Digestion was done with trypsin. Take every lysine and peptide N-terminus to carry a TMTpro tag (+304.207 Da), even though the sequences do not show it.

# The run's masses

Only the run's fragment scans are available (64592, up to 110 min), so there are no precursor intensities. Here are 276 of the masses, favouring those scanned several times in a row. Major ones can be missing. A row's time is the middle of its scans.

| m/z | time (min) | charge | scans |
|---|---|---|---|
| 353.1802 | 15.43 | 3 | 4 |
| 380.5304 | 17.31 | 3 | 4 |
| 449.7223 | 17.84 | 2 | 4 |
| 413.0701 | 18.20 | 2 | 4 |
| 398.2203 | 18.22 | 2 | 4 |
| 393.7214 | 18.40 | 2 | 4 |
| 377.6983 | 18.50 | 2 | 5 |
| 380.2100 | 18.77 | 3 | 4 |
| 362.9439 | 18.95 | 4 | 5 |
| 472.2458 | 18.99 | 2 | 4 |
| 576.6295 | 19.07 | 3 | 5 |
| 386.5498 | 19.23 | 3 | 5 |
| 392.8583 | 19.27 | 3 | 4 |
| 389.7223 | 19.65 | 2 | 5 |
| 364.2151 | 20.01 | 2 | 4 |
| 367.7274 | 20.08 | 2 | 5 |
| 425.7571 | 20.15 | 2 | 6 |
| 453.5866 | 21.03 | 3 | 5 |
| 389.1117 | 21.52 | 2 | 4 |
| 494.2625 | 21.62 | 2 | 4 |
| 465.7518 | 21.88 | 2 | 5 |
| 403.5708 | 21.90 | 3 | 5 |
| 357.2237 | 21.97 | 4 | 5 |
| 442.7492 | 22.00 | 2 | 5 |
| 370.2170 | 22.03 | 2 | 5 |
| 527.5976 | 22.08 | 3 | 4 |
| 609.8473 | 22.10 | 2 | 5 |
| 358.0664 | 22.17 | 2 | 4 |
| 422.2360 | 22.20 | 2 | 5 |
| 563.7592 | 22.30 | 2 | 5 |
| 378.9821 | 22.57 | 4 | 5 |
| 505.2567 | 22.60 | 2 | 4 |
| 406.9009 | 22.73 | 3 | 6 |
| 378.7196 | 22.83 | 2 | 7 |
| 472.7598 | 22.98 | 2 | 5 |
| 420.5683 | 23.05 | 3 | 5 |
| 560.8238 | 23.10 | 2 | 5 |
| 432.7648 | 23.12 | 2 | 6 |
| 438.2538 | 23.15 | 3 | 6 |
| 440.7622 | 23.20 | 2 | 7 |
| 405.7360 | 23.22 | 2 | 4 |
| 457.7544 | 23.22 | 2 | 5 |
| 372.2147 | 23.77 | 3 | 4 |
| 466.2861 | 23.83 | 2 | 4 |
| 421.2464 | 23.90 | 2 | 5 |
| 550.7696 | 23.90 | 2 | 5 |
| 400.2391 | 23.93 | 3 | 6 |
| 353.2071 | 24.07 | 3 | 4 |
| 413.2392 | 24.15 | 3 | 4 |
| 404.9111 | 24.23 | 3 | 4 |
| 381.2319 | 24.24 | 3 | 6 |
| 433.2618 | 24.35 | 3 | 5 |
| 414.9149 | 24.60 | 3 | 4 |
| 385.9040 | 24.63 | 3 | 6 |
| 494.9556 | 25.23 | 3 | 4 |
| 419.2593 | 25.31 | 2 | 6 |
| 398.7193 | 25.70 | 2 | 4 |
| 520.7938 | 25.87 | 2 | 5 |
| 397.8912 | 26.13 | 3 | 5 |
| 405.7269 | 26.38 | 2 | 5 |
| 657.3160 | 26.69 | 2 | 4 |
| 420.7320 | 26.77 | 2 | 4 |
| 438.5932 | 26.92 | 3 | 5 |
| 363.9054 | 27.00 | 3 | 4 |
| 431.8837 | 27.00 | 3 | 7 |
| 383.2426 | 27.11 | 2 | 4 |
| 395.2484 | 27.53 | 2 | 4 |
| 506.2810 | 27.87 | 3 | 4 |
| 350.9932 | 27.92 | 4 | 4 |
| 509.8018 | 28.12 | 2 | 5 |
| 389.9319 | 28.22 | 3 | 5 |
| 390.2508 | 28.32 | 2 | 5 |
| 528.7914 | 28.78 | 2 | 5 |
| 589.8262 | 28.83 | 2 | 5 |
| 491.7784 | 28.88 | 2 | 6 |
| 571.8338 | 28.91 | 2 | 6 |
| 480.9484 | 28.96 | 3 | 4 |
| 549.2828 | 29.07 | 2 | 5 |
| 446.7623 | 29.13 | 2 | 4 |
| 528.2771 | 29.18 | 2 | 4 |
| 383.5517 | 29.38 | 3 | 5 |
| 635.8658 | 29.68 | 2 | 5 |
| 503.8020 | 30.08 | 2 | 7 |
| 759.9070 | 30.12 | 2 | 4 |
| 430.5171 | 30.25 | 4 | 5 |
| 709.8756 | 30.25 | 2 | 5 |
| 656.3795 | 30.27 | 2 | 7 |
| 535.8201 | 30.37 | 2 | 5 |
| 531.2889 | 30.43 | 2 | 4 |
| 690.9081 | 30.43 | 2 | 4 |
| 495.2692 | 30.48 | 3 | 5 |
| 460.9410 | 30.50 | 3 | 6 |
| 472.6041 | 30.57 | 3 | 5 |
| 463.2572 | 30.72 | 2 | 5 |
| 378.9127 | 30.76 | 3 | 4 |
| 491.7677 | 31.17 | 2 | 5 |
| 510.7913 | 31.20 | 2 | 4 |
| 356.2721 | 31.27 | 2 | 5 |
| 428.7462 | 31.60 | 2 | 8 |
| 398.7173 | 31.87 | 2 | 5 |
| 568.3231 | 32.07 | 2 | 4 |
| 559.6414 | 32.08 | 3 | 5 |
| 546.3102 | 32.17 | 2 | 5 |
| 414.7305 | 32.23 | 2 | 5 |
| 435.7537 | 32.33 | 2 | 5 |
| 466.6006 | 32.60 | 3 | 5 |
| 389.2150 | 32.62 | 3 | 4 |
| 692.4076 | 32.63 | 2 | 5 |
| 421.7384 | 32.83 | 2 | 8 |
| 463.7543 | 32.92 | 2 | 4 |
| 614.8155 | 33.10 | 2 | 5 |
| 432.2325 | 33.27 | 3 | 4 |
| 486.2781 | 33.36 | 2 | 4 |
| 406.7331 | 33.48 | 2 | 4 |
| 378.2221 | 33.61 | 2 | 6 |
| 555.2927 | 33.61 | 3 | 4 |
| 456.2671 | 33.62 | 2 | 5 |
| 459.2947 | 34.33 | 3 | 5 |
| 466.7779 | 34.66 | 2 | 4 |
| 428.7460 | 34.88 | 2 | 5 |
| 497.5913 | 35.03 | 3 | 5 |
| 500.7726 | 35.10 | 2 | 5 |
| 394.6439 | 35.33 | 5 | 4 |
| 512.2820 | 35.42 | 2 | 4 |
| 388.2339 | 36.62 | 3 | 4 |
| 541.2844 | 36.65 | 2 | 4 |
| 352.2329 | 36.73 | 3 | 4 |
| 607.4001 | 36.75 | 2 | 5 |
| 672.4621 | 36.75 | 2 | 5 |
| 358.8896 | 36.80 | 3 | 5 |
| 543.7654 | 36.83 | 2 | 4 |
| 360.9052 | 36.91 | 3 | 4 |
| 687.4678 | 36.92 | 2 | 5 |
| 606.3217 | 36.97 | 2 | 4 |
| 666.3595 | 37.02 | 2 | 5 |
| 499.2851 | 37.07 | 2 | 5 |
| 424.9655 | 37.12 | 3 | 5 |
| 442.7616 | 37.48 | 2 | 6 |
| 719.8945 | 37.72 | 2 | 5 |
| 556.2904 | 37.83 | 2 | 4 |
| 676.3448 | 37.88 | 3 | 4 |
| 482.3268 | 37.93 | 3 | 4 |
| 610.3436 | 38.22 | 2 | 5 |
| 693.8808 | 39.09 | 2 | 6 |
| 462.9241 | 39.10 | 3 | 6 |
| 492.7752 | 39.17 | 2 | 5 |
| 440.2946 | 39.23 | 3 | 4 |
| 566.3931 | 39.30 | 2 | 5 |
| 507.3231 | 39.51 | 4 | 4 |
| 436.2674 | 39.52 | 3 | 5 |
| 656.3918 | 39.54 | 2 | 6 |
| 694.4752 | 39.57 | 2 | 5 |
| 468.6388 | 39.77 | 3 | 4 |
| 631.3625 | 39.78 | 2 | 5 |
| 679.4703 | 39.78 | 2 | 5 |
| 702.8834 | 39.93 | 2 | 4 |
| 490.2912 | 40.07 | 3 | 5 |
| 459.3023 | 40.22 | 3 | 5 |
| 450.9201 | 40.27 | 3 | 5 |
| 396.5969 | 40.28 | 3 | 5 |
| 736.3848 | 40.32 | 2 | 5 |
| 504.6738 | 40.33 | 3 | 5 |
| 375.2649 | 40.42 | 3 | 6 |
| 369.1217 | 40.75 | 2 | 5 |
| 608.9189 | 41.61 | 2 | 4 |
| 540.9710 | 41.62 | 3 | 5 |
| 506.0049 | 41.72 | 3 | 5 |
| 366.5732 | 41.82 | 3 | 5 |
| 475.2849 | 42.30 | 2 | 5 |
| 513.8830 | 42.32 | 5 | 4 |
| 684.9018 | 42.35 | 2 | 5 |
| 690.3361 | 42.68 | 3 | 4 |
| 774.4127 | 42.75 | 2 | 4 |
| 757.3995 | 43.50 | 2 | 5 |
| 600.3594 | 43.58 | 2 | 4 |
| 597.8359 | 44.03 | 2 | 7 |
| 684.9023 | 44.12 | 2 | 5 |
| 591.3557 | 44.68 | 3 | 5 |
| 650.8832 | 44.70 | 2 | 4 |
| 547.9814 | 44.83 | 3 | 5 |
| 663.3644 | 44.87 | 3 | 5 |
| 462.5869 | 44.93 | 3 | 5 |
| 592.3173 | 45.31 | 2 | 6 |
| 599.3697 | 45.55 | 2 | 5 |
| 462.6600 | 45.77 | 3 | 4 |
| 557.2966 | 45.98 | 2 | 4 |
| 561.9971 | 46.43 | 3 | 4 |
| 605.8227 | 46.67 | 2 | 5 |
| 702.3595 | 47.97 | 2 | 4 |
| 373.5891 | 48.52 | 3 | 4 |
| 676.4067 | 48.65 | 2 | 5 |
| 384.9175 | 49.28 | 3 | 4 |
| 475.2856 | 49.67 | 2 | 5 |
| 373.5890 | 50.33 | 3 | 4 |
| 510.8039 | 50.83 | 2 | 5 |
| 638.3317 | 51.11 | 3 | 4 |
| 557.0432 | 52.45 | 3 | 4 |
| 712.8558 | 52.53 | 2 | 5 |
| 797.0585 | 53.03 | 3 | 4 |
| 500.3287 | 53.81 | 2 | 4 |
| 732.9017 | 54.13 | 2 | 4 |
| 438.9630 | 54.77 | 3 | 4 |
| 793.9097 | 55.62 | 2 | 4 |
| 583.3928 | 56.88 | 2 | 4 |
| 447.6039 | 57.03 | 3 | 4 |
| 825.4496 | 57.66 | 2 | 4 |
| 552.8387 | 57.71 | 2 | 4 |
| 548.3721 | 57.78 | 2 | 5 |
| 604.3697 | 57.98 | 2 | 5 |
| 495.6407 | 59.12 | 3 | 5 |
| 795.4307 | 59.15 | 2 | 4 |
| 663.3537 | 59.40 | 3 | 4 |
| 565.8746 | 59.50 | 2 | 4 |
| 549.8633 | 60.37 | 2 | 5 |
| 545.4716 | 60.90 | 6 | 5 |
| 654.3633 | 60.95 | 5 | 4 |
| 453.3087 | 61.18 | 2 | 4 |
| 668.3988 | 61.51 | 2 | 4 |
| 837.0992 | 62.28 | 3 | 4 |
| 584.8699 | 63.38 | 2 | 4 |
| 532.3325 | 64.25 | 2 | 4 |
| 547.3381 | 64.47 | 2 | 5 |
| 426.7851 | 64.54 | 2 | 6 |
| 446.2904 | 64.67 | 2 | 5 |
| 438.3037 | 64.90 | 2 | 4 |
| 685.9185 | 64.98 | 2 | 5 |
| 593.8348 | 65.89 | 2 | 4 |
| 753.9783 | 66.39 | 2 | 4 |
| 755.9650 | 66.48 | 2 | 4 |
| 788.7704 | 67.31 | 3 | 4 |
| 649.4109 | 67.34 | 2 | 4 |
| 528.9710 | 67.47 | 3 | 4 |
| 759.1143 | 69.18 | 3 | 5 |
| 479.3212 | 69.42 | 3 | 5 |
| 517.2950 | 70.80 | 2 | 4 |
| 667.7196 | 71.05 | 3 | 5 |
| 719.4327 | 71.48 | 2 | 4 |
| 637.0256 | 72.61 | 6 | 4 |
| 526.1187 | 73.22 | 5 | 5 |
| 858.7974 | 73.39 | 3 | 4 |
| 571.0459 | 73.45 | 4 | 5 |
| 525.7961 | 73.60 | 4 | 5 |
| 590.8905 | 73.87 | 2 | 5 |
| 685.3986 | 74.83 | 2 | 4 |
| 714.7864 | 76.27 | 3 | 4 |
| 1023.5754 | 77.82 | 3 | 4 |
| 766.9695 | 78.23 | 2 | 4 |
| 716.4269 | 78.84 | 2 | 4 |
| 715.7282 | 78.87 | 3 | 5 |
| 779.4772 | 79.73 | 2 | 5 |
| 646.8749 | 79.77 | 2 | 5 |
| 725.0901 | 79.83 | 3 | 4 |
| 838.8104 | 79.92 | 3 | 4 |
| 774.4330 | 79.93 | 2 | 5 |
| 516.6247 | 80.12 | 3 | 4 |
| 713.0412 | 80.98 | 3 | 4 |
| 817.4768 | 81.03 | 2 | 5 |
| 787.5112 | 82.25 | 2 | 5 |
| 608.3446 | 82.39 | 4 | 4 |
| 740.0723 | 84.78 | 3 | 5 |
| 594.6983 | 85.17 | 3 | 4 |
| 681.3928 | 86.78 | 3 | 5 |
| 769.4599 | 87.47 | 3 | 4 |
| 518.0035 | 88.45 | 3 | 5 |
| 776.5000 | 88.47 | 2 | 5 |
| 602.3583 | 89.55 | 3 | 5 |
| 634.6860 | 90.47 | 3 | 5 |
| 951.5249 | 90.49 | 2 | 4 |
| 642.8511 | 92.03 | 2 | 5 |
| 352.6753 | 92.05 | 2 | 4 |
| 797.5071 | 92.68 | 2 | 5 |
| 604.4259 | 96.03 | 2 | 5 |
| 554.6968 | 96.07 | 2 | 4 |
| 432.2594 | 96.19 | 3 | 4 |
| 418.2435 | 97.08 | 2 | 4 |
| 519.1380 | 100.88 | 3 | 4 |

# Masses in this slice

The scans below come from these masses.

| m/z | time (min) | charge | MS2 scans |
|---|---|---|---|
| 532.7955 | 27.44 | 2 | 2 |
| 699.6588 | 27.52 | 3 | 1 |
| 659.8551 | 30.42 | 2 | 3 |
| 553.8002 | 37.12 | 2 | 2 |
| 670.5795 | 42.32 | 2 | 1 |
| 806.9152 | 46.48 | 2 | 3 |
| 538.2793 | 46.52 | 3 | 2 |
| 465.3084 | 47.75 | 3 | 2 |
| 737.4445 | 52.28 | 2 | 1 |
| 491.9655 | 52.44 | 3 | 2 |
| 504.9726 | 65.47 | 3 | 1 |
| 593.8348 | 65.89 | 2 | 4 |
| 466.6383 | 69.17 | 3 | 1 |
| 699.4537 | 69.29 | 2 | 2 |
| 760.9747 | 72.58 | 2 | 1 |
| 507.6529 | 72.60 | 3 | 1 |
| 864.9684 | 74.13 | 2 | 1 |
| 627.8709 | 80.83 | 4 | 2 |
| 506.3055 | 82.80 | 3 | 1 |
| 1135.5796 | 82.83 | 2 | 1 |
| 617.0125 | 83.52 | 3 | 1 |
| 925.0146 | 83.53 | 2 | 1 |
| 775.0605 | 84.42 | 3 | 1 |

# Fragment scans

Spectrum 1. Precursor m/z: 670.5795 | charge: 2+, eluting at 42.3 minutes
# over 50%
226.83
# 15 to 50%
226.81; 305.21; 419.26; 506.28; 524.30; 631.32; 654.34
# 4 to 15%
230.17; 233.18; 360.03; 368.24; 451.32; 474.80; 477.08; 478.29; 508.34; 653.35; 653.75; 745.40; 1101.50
Top candidate: unassigned

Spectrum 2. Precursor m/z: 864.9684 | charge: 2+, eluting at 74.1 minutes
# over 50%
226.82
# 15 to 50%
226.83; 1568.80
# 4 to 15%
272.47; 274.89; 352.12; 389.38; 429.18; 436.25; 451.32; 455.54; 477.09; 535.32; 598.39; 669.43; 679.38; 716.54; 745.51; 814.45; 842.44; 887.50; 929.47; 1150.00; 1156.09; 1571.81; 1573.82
Top candidate: MVSGYSMAFK
Chance of being right: 0.99
Alternatives: none found
Fragment matches: 436.25 b1, 451.32 y1, 535.32 b2, 598.39 y2, 669.43 y3, 679.38 b4, 842.44 b5, 887.50 y5, 929.47 b6

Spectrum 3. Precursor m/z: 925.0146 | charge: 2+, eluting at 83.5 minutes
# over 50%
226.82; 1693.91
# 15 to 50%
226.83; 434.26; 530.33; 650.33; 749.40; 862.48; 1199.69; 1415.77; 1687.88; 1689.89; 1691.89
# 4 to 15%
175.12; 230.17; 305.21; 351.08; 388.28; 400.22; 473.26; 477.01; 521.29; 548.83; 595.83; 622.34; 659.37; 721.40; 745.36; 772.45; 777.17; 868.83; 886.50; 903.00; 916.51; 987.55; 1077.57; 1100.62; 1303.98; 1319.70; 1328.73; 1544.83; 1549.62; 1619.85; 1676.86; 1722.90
Top candidate: ESEVLTNLEILER
Chance of being right: 0.99
Alternatives: none found
Fragment matches: 175.12 y1, 305.21 cleaved tag, 400.22 y3-NH3, 434.26 b1, 521.29 b2, 530.33 y4, 622.34 a3, 650.33 b3, 659.37 y5, 749.40 b4, 772.45 y6, 862.48 b5, 886.50 y7, 916.51 prec-NH3^2, 987.55 y8, 1077.57 b7, 1100.62 y9, 1199.69 y10, 1319.70 b9, 1328.73 y11, 1415.77 y12

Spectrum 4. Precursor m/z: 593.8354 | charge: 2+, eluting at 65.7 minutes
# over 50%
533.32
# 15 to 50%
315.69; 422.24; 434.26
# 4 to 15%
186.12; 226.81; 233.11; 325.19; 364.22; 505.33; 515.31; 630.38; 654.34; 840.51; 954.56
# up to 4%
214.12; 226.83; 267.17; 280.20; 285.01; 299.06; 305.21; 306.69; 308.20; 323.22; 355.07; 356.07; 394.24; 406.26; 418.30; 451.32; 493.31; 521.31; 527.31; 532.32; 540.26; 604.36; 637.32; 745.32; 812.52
Top candidate: EVPPLNVD
Chance of being right: 0.98
Alternatives: none found
Fragment matches: 186.12 int NV-CO, 214.12 int NV, 233.11 y2, 305.21 cleaved tag, 308.20 int PPL, 325.19 int PLN, 406.26 a1, 422.24 int PPLN, 434.26 b1, 505.33 a2, 515.31 b2-H2O, 521.31 int PPLNV, 533.32 b2, 540.26 y5-NH3, 630.38 b3, 637.32 y6-NH3, 654.34 y6, 812.52 a5, 840.51 b5, 954.56 b6

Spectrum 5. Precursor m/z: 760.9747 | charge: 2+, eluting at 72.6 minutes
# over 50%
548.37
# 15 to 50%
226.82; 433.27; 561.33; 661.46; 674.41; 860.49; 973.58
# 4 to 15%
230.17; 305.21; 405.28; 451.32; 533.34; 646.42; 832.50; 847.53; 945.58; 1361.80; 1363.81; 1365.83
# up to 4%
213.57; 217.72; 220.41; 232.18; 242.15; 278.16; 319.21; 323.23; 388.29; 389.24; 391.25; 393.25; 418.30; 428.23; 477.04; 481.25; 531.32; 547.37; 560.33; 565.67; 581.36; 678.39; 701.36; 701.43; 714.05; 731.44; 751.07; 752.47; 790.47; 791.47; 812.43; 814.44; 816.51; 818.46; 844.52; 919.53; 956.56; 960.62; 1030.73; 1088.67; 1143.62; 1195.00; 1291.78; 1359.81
Top candidate: QQLWIPK
Chance of being right: 0.99
Alternatives: none found
Fragment matches: 242.15 int QL, 305.21 cleaved tag, 405.28 a1, 428.23 int QLW, 433.27 b1, 451.32 y1, 533.34 a2, 548.37 y2, 561.33 b2, 646.42 a3, 661.46 y3, 674.41 b3, 832.50 a4, 847.53 y4, 860.49 b4, 945.58 a5, 956.56 b5-NH3, 960.62 y5, 973.58 b5, 1088.67 y6

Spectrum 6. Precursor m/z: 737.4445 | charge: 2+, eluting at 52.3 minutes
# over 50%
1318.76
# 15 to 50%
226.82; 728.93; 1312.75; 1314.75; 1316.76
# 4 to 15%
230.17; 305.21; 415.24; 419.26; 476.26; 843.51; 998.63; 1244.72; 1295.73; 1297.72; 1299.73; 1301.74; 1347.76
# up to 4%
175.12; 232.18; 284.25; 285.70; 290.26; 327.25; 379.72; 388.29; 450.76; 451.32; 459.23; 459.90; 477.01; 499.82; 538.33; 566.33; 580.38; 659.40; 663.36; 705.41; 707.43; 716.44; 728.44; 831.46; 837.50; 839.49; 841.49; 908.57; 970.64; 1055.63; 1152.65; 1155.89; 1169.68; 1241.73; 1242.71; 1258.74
Top candidate: NFKPGFR
Chance of being right: 0.90
Alternatives: none found
Fragment matches: 175.12 y1, 305.21 cleaved tag, 419.26 b1, 459.23 y4-NH3, 476.26 y4, 538.33 a2, 566.33 b2, 728.44 prec-H2O^2, 728.93 prec-NH3^2, 908.57 y5, 970.64 a3, 998.63 b3, 1055.63 y6

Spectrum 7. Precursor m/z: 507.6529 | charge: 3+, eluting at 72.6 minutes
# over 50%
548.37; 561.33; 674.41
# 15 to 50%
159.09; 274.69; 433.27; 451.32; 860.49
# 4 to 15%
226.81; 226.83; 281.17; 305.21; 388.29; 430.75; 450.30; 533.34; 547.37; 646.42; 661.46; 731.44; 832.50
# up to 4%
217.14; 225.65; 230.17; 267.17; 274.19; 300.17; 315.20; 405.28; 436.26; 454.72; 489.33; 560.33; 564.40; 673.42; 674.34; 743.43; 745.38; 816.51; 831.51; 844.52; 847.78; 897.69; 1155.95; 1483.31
Same neutral mass as scan 5, in a different charge state and at about the same time. Shared peaks include scan 5's b1, b2, b3, b4, y1, y2 and y3.
Top candidate: QQLWIPK
Chance of being right: 0.99
Alternatives: none found
Fragment matches: 159.09 Imm-W, 274.69 y2^2, 300.17 int LW, 305.21 cleaved tag, 405.28 a1, 433.27 b1, 451.32 y1, 533.34 a2, 548.37 y2, 561.33 b2, 646.42 a3, 661.46 y3, 674.41 b3, 832.50 a4, 860.49 b4

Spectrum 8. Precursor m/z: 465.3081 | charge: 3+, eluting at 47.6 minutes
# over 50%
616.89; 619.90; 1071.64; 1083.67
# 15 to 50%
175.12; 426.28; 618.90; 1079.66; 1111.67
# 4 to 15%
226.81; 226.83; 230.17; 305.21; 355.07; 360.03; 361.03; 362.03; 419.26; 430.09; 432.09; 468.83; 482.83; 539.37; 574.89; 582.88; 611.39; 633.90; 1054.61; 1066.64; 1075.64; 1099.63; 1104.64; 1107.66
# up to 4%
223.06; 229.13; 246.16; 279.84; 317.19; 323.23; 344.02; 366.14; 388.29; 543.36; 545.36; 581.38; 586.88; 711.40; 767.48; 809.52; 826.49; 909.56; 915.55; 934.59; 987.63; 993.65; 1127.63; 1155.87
Top candidate: NKLLAAR
Chance of being right: 0.90
Alternatives: none found
Fragment matches: 175.12 y1, 229.13 y2-NH3, 246.16 y2, 305.21 cleaved tag, 317.19 y3, 419.26 b1, 426.28 b2^2, 482.83 b3^2, 539.37 b4^2, 543.36 y5, 574.89 b5^2

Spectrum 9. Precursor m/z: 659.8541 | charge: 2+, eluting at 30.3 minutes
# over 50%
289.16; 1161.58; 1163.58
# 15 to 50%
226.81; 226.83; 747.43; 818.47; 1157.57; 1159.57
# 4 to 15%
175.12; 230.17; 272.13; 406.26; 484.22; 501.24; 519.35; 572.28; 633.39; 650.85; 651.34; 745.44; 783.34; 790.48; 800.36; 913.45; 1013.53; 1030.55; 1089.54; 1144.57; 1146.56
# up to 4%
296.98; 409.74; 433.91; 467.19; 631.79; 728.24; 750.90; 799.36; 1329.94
Top candidate: TINNAPDNR
Chance of being right: 0.99
Alternatives: none found
Fragment matches: 175.12 y1, 272.13 y2-NH3, 289.16 y2, 406.26 b1, 484.22 y4-NH3, 501.24 y4, 519.35 b2, 572.28 y5, 633.39 b3, 650.85 prec-H2O^2, 651.34 prec-NH3^2, 747.43 b4, 783.34 y7-NH3, 790.48 a5, 800.36 y7, 818.47 b5, 913.45 y8, 1013.53 b7-NH3, 1030.55 b7

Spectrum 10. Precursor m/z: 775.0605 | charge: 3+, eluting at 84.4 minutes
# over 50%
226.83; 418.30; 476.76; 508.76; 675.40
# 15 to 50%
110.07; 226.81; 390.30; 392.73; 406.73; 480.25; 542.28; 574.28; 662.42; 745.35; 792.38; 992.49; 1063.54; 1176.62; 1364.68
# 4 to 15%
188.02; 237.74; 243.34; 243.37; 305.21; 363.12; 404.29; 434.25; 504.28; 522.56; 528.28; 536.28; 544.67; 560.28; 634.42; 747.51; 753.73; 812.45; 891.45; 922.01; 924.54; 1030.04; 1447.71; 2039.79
Top candidate: VVGDHM[Oxidation]GMLATVMNGLAMR
Chance of being right: 0.99
Alternatives: none found
Fragment matches: 110.07 Imm-H, 305.21 cleaved tag, 404.29 b1, 406.73 b5^2, 480.25 b6^2, 508.76 b7^2, 574.28 b8^2, 675.40 b4, 753.73 prec-CH4SO^3, 792.38 y7, 812.45 b5, 891.45 y8, 992.49 y9, 1063.54 y10, 1176.62 y11, 1364.68 y13

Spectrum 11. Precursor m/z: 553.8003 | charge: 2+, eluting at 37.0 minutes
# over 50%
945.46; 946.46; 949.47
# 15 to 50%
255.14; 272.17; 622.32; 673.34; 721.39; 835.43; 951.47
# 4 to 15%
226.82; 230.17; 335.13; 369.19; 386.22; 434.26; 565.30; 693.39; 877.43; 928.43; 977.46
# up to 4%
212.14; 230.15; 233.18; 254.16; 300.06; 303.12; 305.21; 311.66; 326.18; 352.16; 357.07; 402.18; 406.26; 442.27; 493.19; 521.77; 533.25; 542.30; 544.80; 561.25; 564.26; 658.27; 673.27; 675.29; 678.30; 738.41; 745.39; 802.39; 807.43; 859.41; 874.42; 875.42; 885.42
Top candidate: EMGVNPR
Chance of being right: 0.98
Alternatives: none found
Fragment matches: 254.16 y2-H2O, 255.14 y2-NH3, 272.17 y2, 305.21 cleaved tag, 369.19 y3-NH3, 386.22 y3, 402.18 int MGVN, 406.26 a1, 434.26 b1, 542.30 y5, 544.80 prec-H2O^2, 565.30 b2, 622.32 b3, 673.34 y6, 693.39 a4, 721.39 b4, 807.43 a5, 835.43 b5

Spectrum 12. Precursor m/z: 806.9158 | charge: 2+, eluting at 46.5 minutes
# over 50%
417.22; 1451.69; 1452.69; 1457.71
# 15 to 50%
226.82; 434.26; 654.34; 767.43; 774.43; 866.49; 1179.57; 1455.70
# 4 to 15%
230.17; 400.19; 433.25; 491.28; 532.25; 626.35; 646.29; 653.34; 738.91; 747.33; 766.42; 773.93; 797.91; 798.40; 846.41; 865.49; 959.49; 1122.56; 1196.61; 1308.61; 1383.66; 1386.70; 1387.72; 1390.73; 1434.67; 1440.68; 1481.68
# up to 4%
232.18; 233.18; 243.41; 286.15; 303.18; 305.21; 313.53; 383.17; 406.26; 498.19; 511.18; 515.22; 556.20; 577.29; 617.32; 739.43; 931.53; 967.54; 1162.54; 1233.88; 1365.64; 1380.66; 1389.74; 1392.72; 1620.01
Top candidate: EGYLVTNDNQR
Chance of being right: 0.99
Alternatives: none found
Fragment matches: 286.15 y2-NH3, 303.18 y2, 305.21 cleaved tag, 400.19 y3-NH3, 406.26 a1, 417.22 y3, 434.26 b1, 491.28 b2, 515.22 y4-NH3, 532.25 y4, 626.35 a3, 646.29 y5, 654.34 b3, 739.43 a4, 747.33 y6, 767.43 b4, 797.91 prec-H2O^2, 798.40 prec-NH3^2, 846.41 y7, 866.49 b5, 959.49 y8, 967.54 b6, 1122.56 y9, 1162.54 y10-NH3, 1179.57 y10, 1196.61 b8

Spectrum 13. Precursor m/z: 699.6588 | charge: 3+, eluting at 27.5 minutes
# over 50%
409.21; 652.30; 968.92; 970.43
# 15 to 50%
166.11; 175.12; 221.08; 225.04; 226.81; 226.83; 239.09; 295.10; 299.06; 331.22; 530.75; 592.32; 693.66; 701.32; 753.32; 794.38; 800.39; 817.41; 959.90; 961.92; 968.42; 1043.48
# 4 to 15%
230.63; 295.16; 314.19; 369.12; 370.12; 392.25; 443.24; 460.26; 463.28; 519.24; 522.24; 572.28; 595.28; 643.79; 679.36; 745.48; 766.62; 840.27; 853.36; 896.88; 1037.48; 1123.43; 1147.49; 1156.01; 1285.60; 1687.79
Top candidate: SAESDNEQDVEEERR
Chance of being right: 0.99
Alternatives: none found
Fragment matches: 166.11 y2^2, 175.12 y1, 230.63 y3^2, 295.16 y4^2, 314.19 y2-NH3, 331.22 y2, 392.25 b1, 409.21 y6^2, 443.24 y3-NH3, 460.26 y3, 463.28 b2, 522.24 y8-NH3^2, 530.75 y8^2, 572.28 y4-NH3, 592.32 b3, 595.28 y9^2, 643.79 y10-NH3^2, 652.30 y10^2, 679.36 b4, 693.66 prec-H2O^3, 701.32 y5-NH3, 753.32 y12^2, 794.38 b5, 800.39 y6-NH3, 817.41 y6, 853.36 y14^2, 1037.48 b7, 1043.48 y8-NH3

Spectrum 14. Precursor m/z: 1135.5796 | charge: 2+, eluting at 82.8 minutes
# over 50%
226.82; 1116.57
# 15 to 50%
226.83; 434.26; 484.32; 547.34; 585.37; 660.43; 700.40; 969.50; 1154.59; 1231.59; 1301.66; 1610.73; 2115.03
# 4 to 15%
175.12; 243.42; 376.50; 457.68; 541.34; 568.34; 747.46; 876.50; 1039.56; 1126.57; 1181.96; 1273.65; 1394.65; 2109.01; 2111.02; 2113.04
Top candidate: ELLSQ[Deamidated]YDFPGDDTPIVR
Chance of being right: 0.99
Alternatives: none found
Fragment matches: 175.12 y1, 434.26 b1, 484.32 y4, 547.34 b2, 568.34 y5-NH3, 585.37 y5, 660.43 b3, 700.40 y6, 747.46 b4, 876.50 b5, 969.50 y9, 1039.56 b6, 1116.57 y10, 1126.57 prec-H2O^2, 1154.59 b7, 1231.59 y11, 1273.65 a8, 1301.66 b8, 1394.65 y12, 1610.73 y14

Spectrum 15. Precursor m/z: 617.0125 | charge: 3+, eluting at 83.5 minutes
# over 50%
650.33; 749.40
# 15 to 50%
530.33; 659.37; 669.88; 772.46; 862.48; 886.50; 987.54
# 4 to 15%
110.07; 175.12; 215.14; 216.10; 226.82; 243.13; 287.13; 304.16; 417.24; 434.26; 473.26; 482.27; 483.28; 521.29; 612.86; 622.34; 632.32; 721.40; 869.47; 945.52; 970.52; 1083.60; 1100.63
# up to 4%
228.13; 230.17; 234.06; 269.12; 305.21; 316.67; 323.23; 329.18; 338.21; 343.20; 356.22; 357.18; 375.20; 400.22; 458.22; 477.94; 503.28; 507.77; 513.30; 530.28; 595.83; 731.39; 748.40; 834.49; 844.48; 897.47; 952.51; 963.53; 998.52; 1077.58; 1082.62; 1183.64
The same neutral mass as scan 3, at another charge and at about the same time. The peaks in common include that scan's b7, y1, y4, y5, y6, y7, y8 and y9.
Top candidate: ESEVLTNLEILER
Chance of being right: 0.99
Alternatives: none found
Fragment matches: 175.12 y1, 215.14 int LT, 216.10 int TN, 228.13 int NL, 243.13 int LE, 287.13 y2-NH3, 304.16 y2, 305.21 cleaved tag, 329.18 int LTN, 338.21 int LEI-H2O, 356.22 int LEI, 357.18 int NLE, 400.22 y3-NH3, 417.24 y3, 434.26 b1, 458.22 int TNLE, 503.28 b2-H2O, 513.30 y4-NH3, 521.29 b2, 530.33 y4, 622.34 a3, 632.32 b3-H2O, 650.33 b3, 659.37 y5, 721.40 a4, 731.39 b4-H2O, 749.40 b4, 772.46 y6, 834.49 a5, 844.48 b5-H2O, 862.48 b5, 869.47 y7-NH3, 886.50 y7, 945.52 b6-H2O, 963.53 b6, 970.52 y8-NH3, 987.54 y8, 1077.58 b7, 1082.62 y9-H2O, 1083.60 y9-NH3, 1100.63 y9

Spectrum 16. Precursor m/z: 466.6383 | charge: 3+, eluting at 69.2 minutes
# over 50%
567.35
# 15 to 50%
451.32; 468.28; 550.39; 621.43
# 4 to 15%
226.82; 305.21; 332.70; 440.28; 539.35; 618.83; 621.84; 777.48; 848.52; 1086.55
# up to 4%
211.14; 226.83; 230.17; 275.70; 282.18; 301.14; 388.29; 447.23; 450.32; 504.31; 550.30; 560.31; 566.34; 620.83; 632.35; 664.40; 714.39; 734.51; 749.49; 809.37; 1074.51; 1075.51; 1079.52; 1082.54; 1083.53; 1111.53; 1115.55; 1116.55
Top candidate: YVPIAVK
Chance of being right: 0.99
Alternatives: none found
Fragment matches: 211.14 int PI, 275.70 y2^2, 282.18 int PIA, 305.21 cleaved tag, 440.28 a1, 451.32 y1, 468.28 b1, 539.35 a2, 550.39 y2, 567.35 b2, 621.43 y3, 664.40 b3, 734.51 y4, 749.49 a4, 777.48 b4, 848.52 b5

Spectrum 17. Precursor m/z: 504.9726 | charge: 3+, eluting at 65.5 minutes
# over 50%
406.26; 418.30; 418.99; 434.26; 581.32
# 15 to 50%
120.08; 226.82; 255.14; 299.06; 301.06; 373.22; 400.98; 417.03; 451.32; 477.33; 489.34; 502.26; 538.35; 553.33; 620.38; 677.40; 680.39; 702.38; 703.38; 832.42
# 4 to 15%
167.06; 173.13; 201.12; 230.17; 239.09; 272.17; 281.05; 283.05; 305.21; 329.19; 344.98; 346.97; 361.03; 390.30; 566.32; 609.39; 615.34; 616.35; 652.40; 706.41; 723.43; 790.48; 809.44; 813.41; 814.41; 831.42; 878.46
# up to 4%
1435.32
Top candidate: LAMGLNASK
Chance of being right: 0.99
Alternatives: none found
Fragment matches: 305.21 cleaved tag, 390.30 a1, 418.30 b1, 451.32 y1, 489.34 b2, 538.35 y2, 609.39 y3, 620.38 b3, 677.40 b4, 706.41 y4-NH3, 723.43 y4, 790.48 b5
Apparently also in the isolation window: EFVESLETPR (3+, m/z 504.27): 272.17 y2, 373.22 y3, 502.26 y4, 581.32 b2, 615.34 y5, 680.39 b3, 702.38 y6, 809.44 b4, 831.42 y7

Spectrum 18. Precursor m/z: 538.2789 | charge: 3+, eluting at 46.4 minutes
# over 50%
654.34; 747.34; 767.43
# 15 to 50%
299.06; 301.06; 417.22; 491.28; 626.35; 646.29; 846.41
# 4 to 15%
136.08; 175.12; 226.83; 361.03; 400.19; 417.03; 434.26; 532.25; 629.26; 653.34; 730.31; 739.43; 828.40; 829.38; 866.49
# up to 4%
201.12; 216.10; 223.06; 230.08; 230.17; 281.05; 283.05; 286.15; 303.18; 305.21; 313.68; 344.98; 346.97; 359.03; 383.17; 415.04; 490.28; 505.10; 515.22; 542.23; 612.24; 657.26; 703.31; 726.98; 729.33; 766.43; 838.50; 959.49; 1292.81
The same neutral mass as scan 12, at another charge and at about the same time. Recurring here: that scan's b5, y2, y3, y4, y5, y6, y7 and y8.
Top candidate: EGYLVTNDNQR
Chance of being right: 0.99
Alternatives: none found
Fragment matches: 136.08 Imm-Y, 175.12 y1, 201.12 int VT, 216.10 int TN, 230.08 int ND, 286.15 y2-NH3, 303.18 y2, 305.21 cleaved tag, 400.19 y3-NH3, 417.22 y3, 434.26 b1, 491.28 b2, 515.22 y4-NH3, 532.25 y4, 626.35 a3, 629.26 y5-NH3, 646.29 y5, 654.34 b3, 729.33 y6-H2O, 730.31 y6-NH3, 739.43 a4, 747.34 y6, 767.43 b4, 828.40 y7-H2O, 829.38 y7-NH3, 838.50 a5, 846.41 y7, 866.49 b5, 959.49 y8

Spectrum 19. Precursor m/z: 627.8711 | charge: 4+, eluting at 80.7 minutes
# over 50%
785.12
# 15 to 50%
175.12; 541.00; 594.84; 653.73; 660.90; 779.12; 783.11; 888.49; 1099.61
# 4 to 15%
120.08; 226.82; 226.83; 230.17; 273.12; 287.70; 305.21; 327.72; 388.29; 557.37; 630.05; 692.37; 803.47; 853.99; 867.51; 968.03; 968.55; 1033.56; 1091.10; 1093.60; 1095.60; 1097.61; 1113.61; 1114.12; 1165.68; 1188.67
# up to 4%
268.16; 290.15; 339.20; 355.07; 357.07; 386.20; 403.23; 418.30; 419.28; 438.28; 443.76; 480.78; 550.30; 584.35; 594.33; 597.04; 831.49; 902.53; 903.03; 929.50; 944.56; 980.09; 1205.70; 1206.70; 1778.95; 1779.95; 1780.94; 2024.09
Top candidate: LRPMTGLDKPVAAFLDR
Chance of being right: 0.99
Alternatives: none found
Fragment matches: 120.08 Imm-F, 175.12 y1, 268.16 int PVA, 273.12 y2-NH3, 287.70 b2^2, 290.15 y2, 305.21 cleaved tag, 327.72 b3-NH3^2, 339.20 int PVAA, 386.20 y3-NH3, 403.23 y3, 418.30 b1, 443.76 b5-NH3^2, 480.78 b6^2, 541.00 b9^3, 550.30 y4, 557.37 b2-NH3, 594.84 b8^2, 630.05 b12^3, 653.73 b13^3, 660.90 y9^2, 692.37 y6, 803.47 y12^2, 853.99 y13^2, 888.49 y8, 944.56 b12^2, 968.03 y15^2, 980.09 b13^2, 1188.67 b8

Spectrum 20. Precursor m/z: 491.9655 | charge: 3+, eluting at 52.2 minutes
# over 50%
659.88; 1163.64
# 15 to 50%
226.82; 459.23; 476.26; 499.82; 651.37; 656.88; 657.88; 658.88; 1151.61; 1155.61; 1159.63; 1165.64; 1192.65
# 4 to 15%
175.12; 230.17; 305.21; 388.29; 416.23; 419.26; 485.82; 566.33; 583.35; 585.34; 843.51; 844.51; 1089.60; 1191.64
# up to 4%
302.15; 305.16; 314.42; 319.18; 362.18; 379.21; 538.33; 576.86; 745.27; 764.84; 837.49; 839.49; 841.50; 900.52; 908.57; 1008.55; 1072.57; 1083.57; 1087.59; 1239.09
Same neutral mass as scan 6, at another charge and at about the same time. The peaks in common include that scan's b1, b2, y1, y4 and y5.
Top candidate: NFKPGFR
Chance of being right: 0.99
Alternatives: none found
Fragment matches: 175.12 y1, 305.16 y2-NH3, 305.21 cleaved tag, 362.18 y3-NH3, 379.21 y3, 419.26 b1, 459.23 y4-NH3, 476.26 y4, 499.82 b3^2, 538.33 a2, 566.33 b2, 576.86 b5^2, 908.57 y5

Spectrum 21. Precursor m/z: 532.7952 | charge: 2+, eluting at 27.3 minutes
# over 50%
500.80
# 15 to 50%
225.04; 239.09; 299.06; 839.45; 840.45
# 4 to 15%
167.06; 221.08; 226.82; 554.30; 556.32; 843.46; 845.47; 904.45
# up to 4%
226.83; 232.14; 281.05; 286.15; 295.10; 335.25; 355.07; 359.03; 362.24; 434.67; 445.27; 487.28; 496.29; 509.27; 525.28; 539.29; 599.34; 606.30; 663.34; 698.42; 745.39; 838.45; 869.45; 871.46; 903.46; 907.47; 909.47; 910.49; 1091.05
Top candidate: GM[Oxidation]PGVAGR
Chance of being right: 0.90
Alternatives: none found
Fragment matches: 232.14 y2, 286.15 y3-NH3, 362.24 b1, 445.27 b2-CH4SO, 500.80 prec-CH4SO^2, 509.27 b2, 539.29 y6-NH3, 556.32 y6, 599.34 b4-CH4SO, 663.34 b4, 698.42 b5-CH4SO

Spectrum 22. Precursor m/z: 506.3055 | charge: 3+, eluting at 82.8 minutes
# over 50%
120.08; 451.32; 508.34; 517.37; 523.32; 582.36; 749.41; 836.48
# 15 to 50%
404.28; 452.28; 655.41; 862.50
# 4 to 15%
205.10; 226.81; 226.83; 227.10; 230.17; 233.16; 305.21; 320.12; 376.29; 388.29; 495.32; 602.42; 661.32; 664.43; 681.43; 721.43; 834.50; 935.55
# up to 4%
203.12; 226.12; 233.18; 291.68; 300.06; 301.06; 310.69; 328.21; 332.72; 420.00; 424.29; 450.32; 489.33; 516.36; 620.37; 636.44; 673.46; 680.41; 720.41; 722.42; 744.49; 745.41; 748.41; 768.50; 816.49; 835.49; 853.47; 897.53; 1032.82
Top candidate: FAPELFGK
Chance of being right: 0.99
Alternatives: none found
Fragment matches: 120.08 Imm-F, 205.10 int FG, 227.10 int PE, 305.21 cleaved tag, 328.21 y3^2, 424.29 a1, 451.32 y1, 452.28 b1, 495.32 a2, 508.34 y2, 523.32 b2, 620.37 b3, 655.41 y3, 749.41 b4, 768.50 y4, 834.50 a5, 862.50 b5, 897.53 y5
Apparently also in the isolation window: ALIAALSDVNAR (3+, m/z 506.64): 489.33 b2, 602.42 b3, 661.32 y6, 673.46 b4, 744.49 b5

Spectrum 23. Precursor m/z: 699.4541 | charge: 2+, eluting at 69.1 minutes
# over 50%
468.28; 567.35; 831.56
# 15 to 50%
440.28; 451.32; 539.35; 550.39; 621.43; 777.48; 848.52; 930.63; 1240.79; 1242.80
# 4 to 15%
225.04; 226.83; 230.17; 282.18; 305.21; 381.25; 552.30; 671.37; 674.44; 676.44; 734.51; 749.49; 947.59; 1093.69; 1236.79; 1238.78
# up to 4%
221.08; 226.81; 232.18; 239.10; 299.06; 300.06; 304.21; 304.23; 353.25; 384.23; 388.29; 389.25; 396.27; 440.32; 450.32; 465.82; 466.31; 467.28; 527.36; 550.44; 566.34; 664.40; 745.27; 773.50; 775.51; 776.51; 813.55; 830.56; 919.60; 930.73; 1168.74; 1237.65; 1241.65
The same neutral mass as scan 16, in a different charge state and at about the same time. The peaks in common include scan 16's b2, b3, b4, b5, y1, y2, y3 and y4.
Top candidate: YVPIAVK
Chance of being right: 0.99
Alternatives: none found
Fragment matches: 282.18 int PIA, 305.21 cleaved tag, 381.25 int VPIA, 440.28 a1, 451.32 y1, 465.82 y6^2, 468.28 b1, 539.35 a2, 550.39 y2, 567.35 b2, 621.43 y3, 664.40 b3, 734.51 y4, 749.49 a4, 777.48 b4, 831.56 y5, 848.52 b5, 919.60 a6, 930.63 y6, 947.59 b6

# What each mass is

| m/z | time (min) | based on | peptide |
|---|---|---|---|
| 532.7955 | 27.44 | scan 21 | GM[Oxidation]PGVAGR |
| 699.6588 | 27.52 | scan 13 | SAESDNEQDVEEERR |
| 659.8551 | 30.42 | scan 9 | TINNAPDNR |
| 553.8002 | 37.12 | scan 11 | EMGVNPR |
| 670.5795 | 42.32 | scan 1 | unknown |
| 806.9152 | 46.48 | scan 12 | EGYLVTNDNQR |
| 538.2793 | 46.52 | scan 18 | EGYLVTNDNQR |
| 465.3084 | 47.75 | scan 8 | NKLLAAR |
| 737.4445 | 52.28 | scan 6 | NFKPGFR |
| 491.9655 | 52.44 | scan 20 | NFKPGFR |
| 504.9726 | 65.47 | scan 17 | LAMGLNASK |
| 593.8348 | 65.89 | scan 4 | EVPPLNVD |
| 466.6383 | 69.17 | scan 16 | YVPIAVK |
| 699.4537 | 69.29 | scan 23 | YVPIAVK |
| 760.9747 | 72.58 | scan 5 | QQLWIPK |
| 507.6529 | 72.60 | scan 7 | QQLWIPK |
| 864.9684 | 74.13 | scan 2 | MVSGYSMAFK |
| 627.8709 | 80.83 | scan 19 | LRPMTGLDKPVAAFLDR |
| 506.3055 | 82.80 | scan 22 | FAPELFGK |
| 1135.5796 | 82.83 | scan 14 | ELLSQ[Deamidated]YDFPGDDTPIVR |
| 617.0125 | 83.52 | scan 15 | ESEVLTNLEILER |
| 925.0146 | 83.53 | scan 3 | ESEVLTNLEILER |
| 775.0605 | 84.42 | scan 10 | VVGDHM[Oxidation]GMLATVMNGLAMR |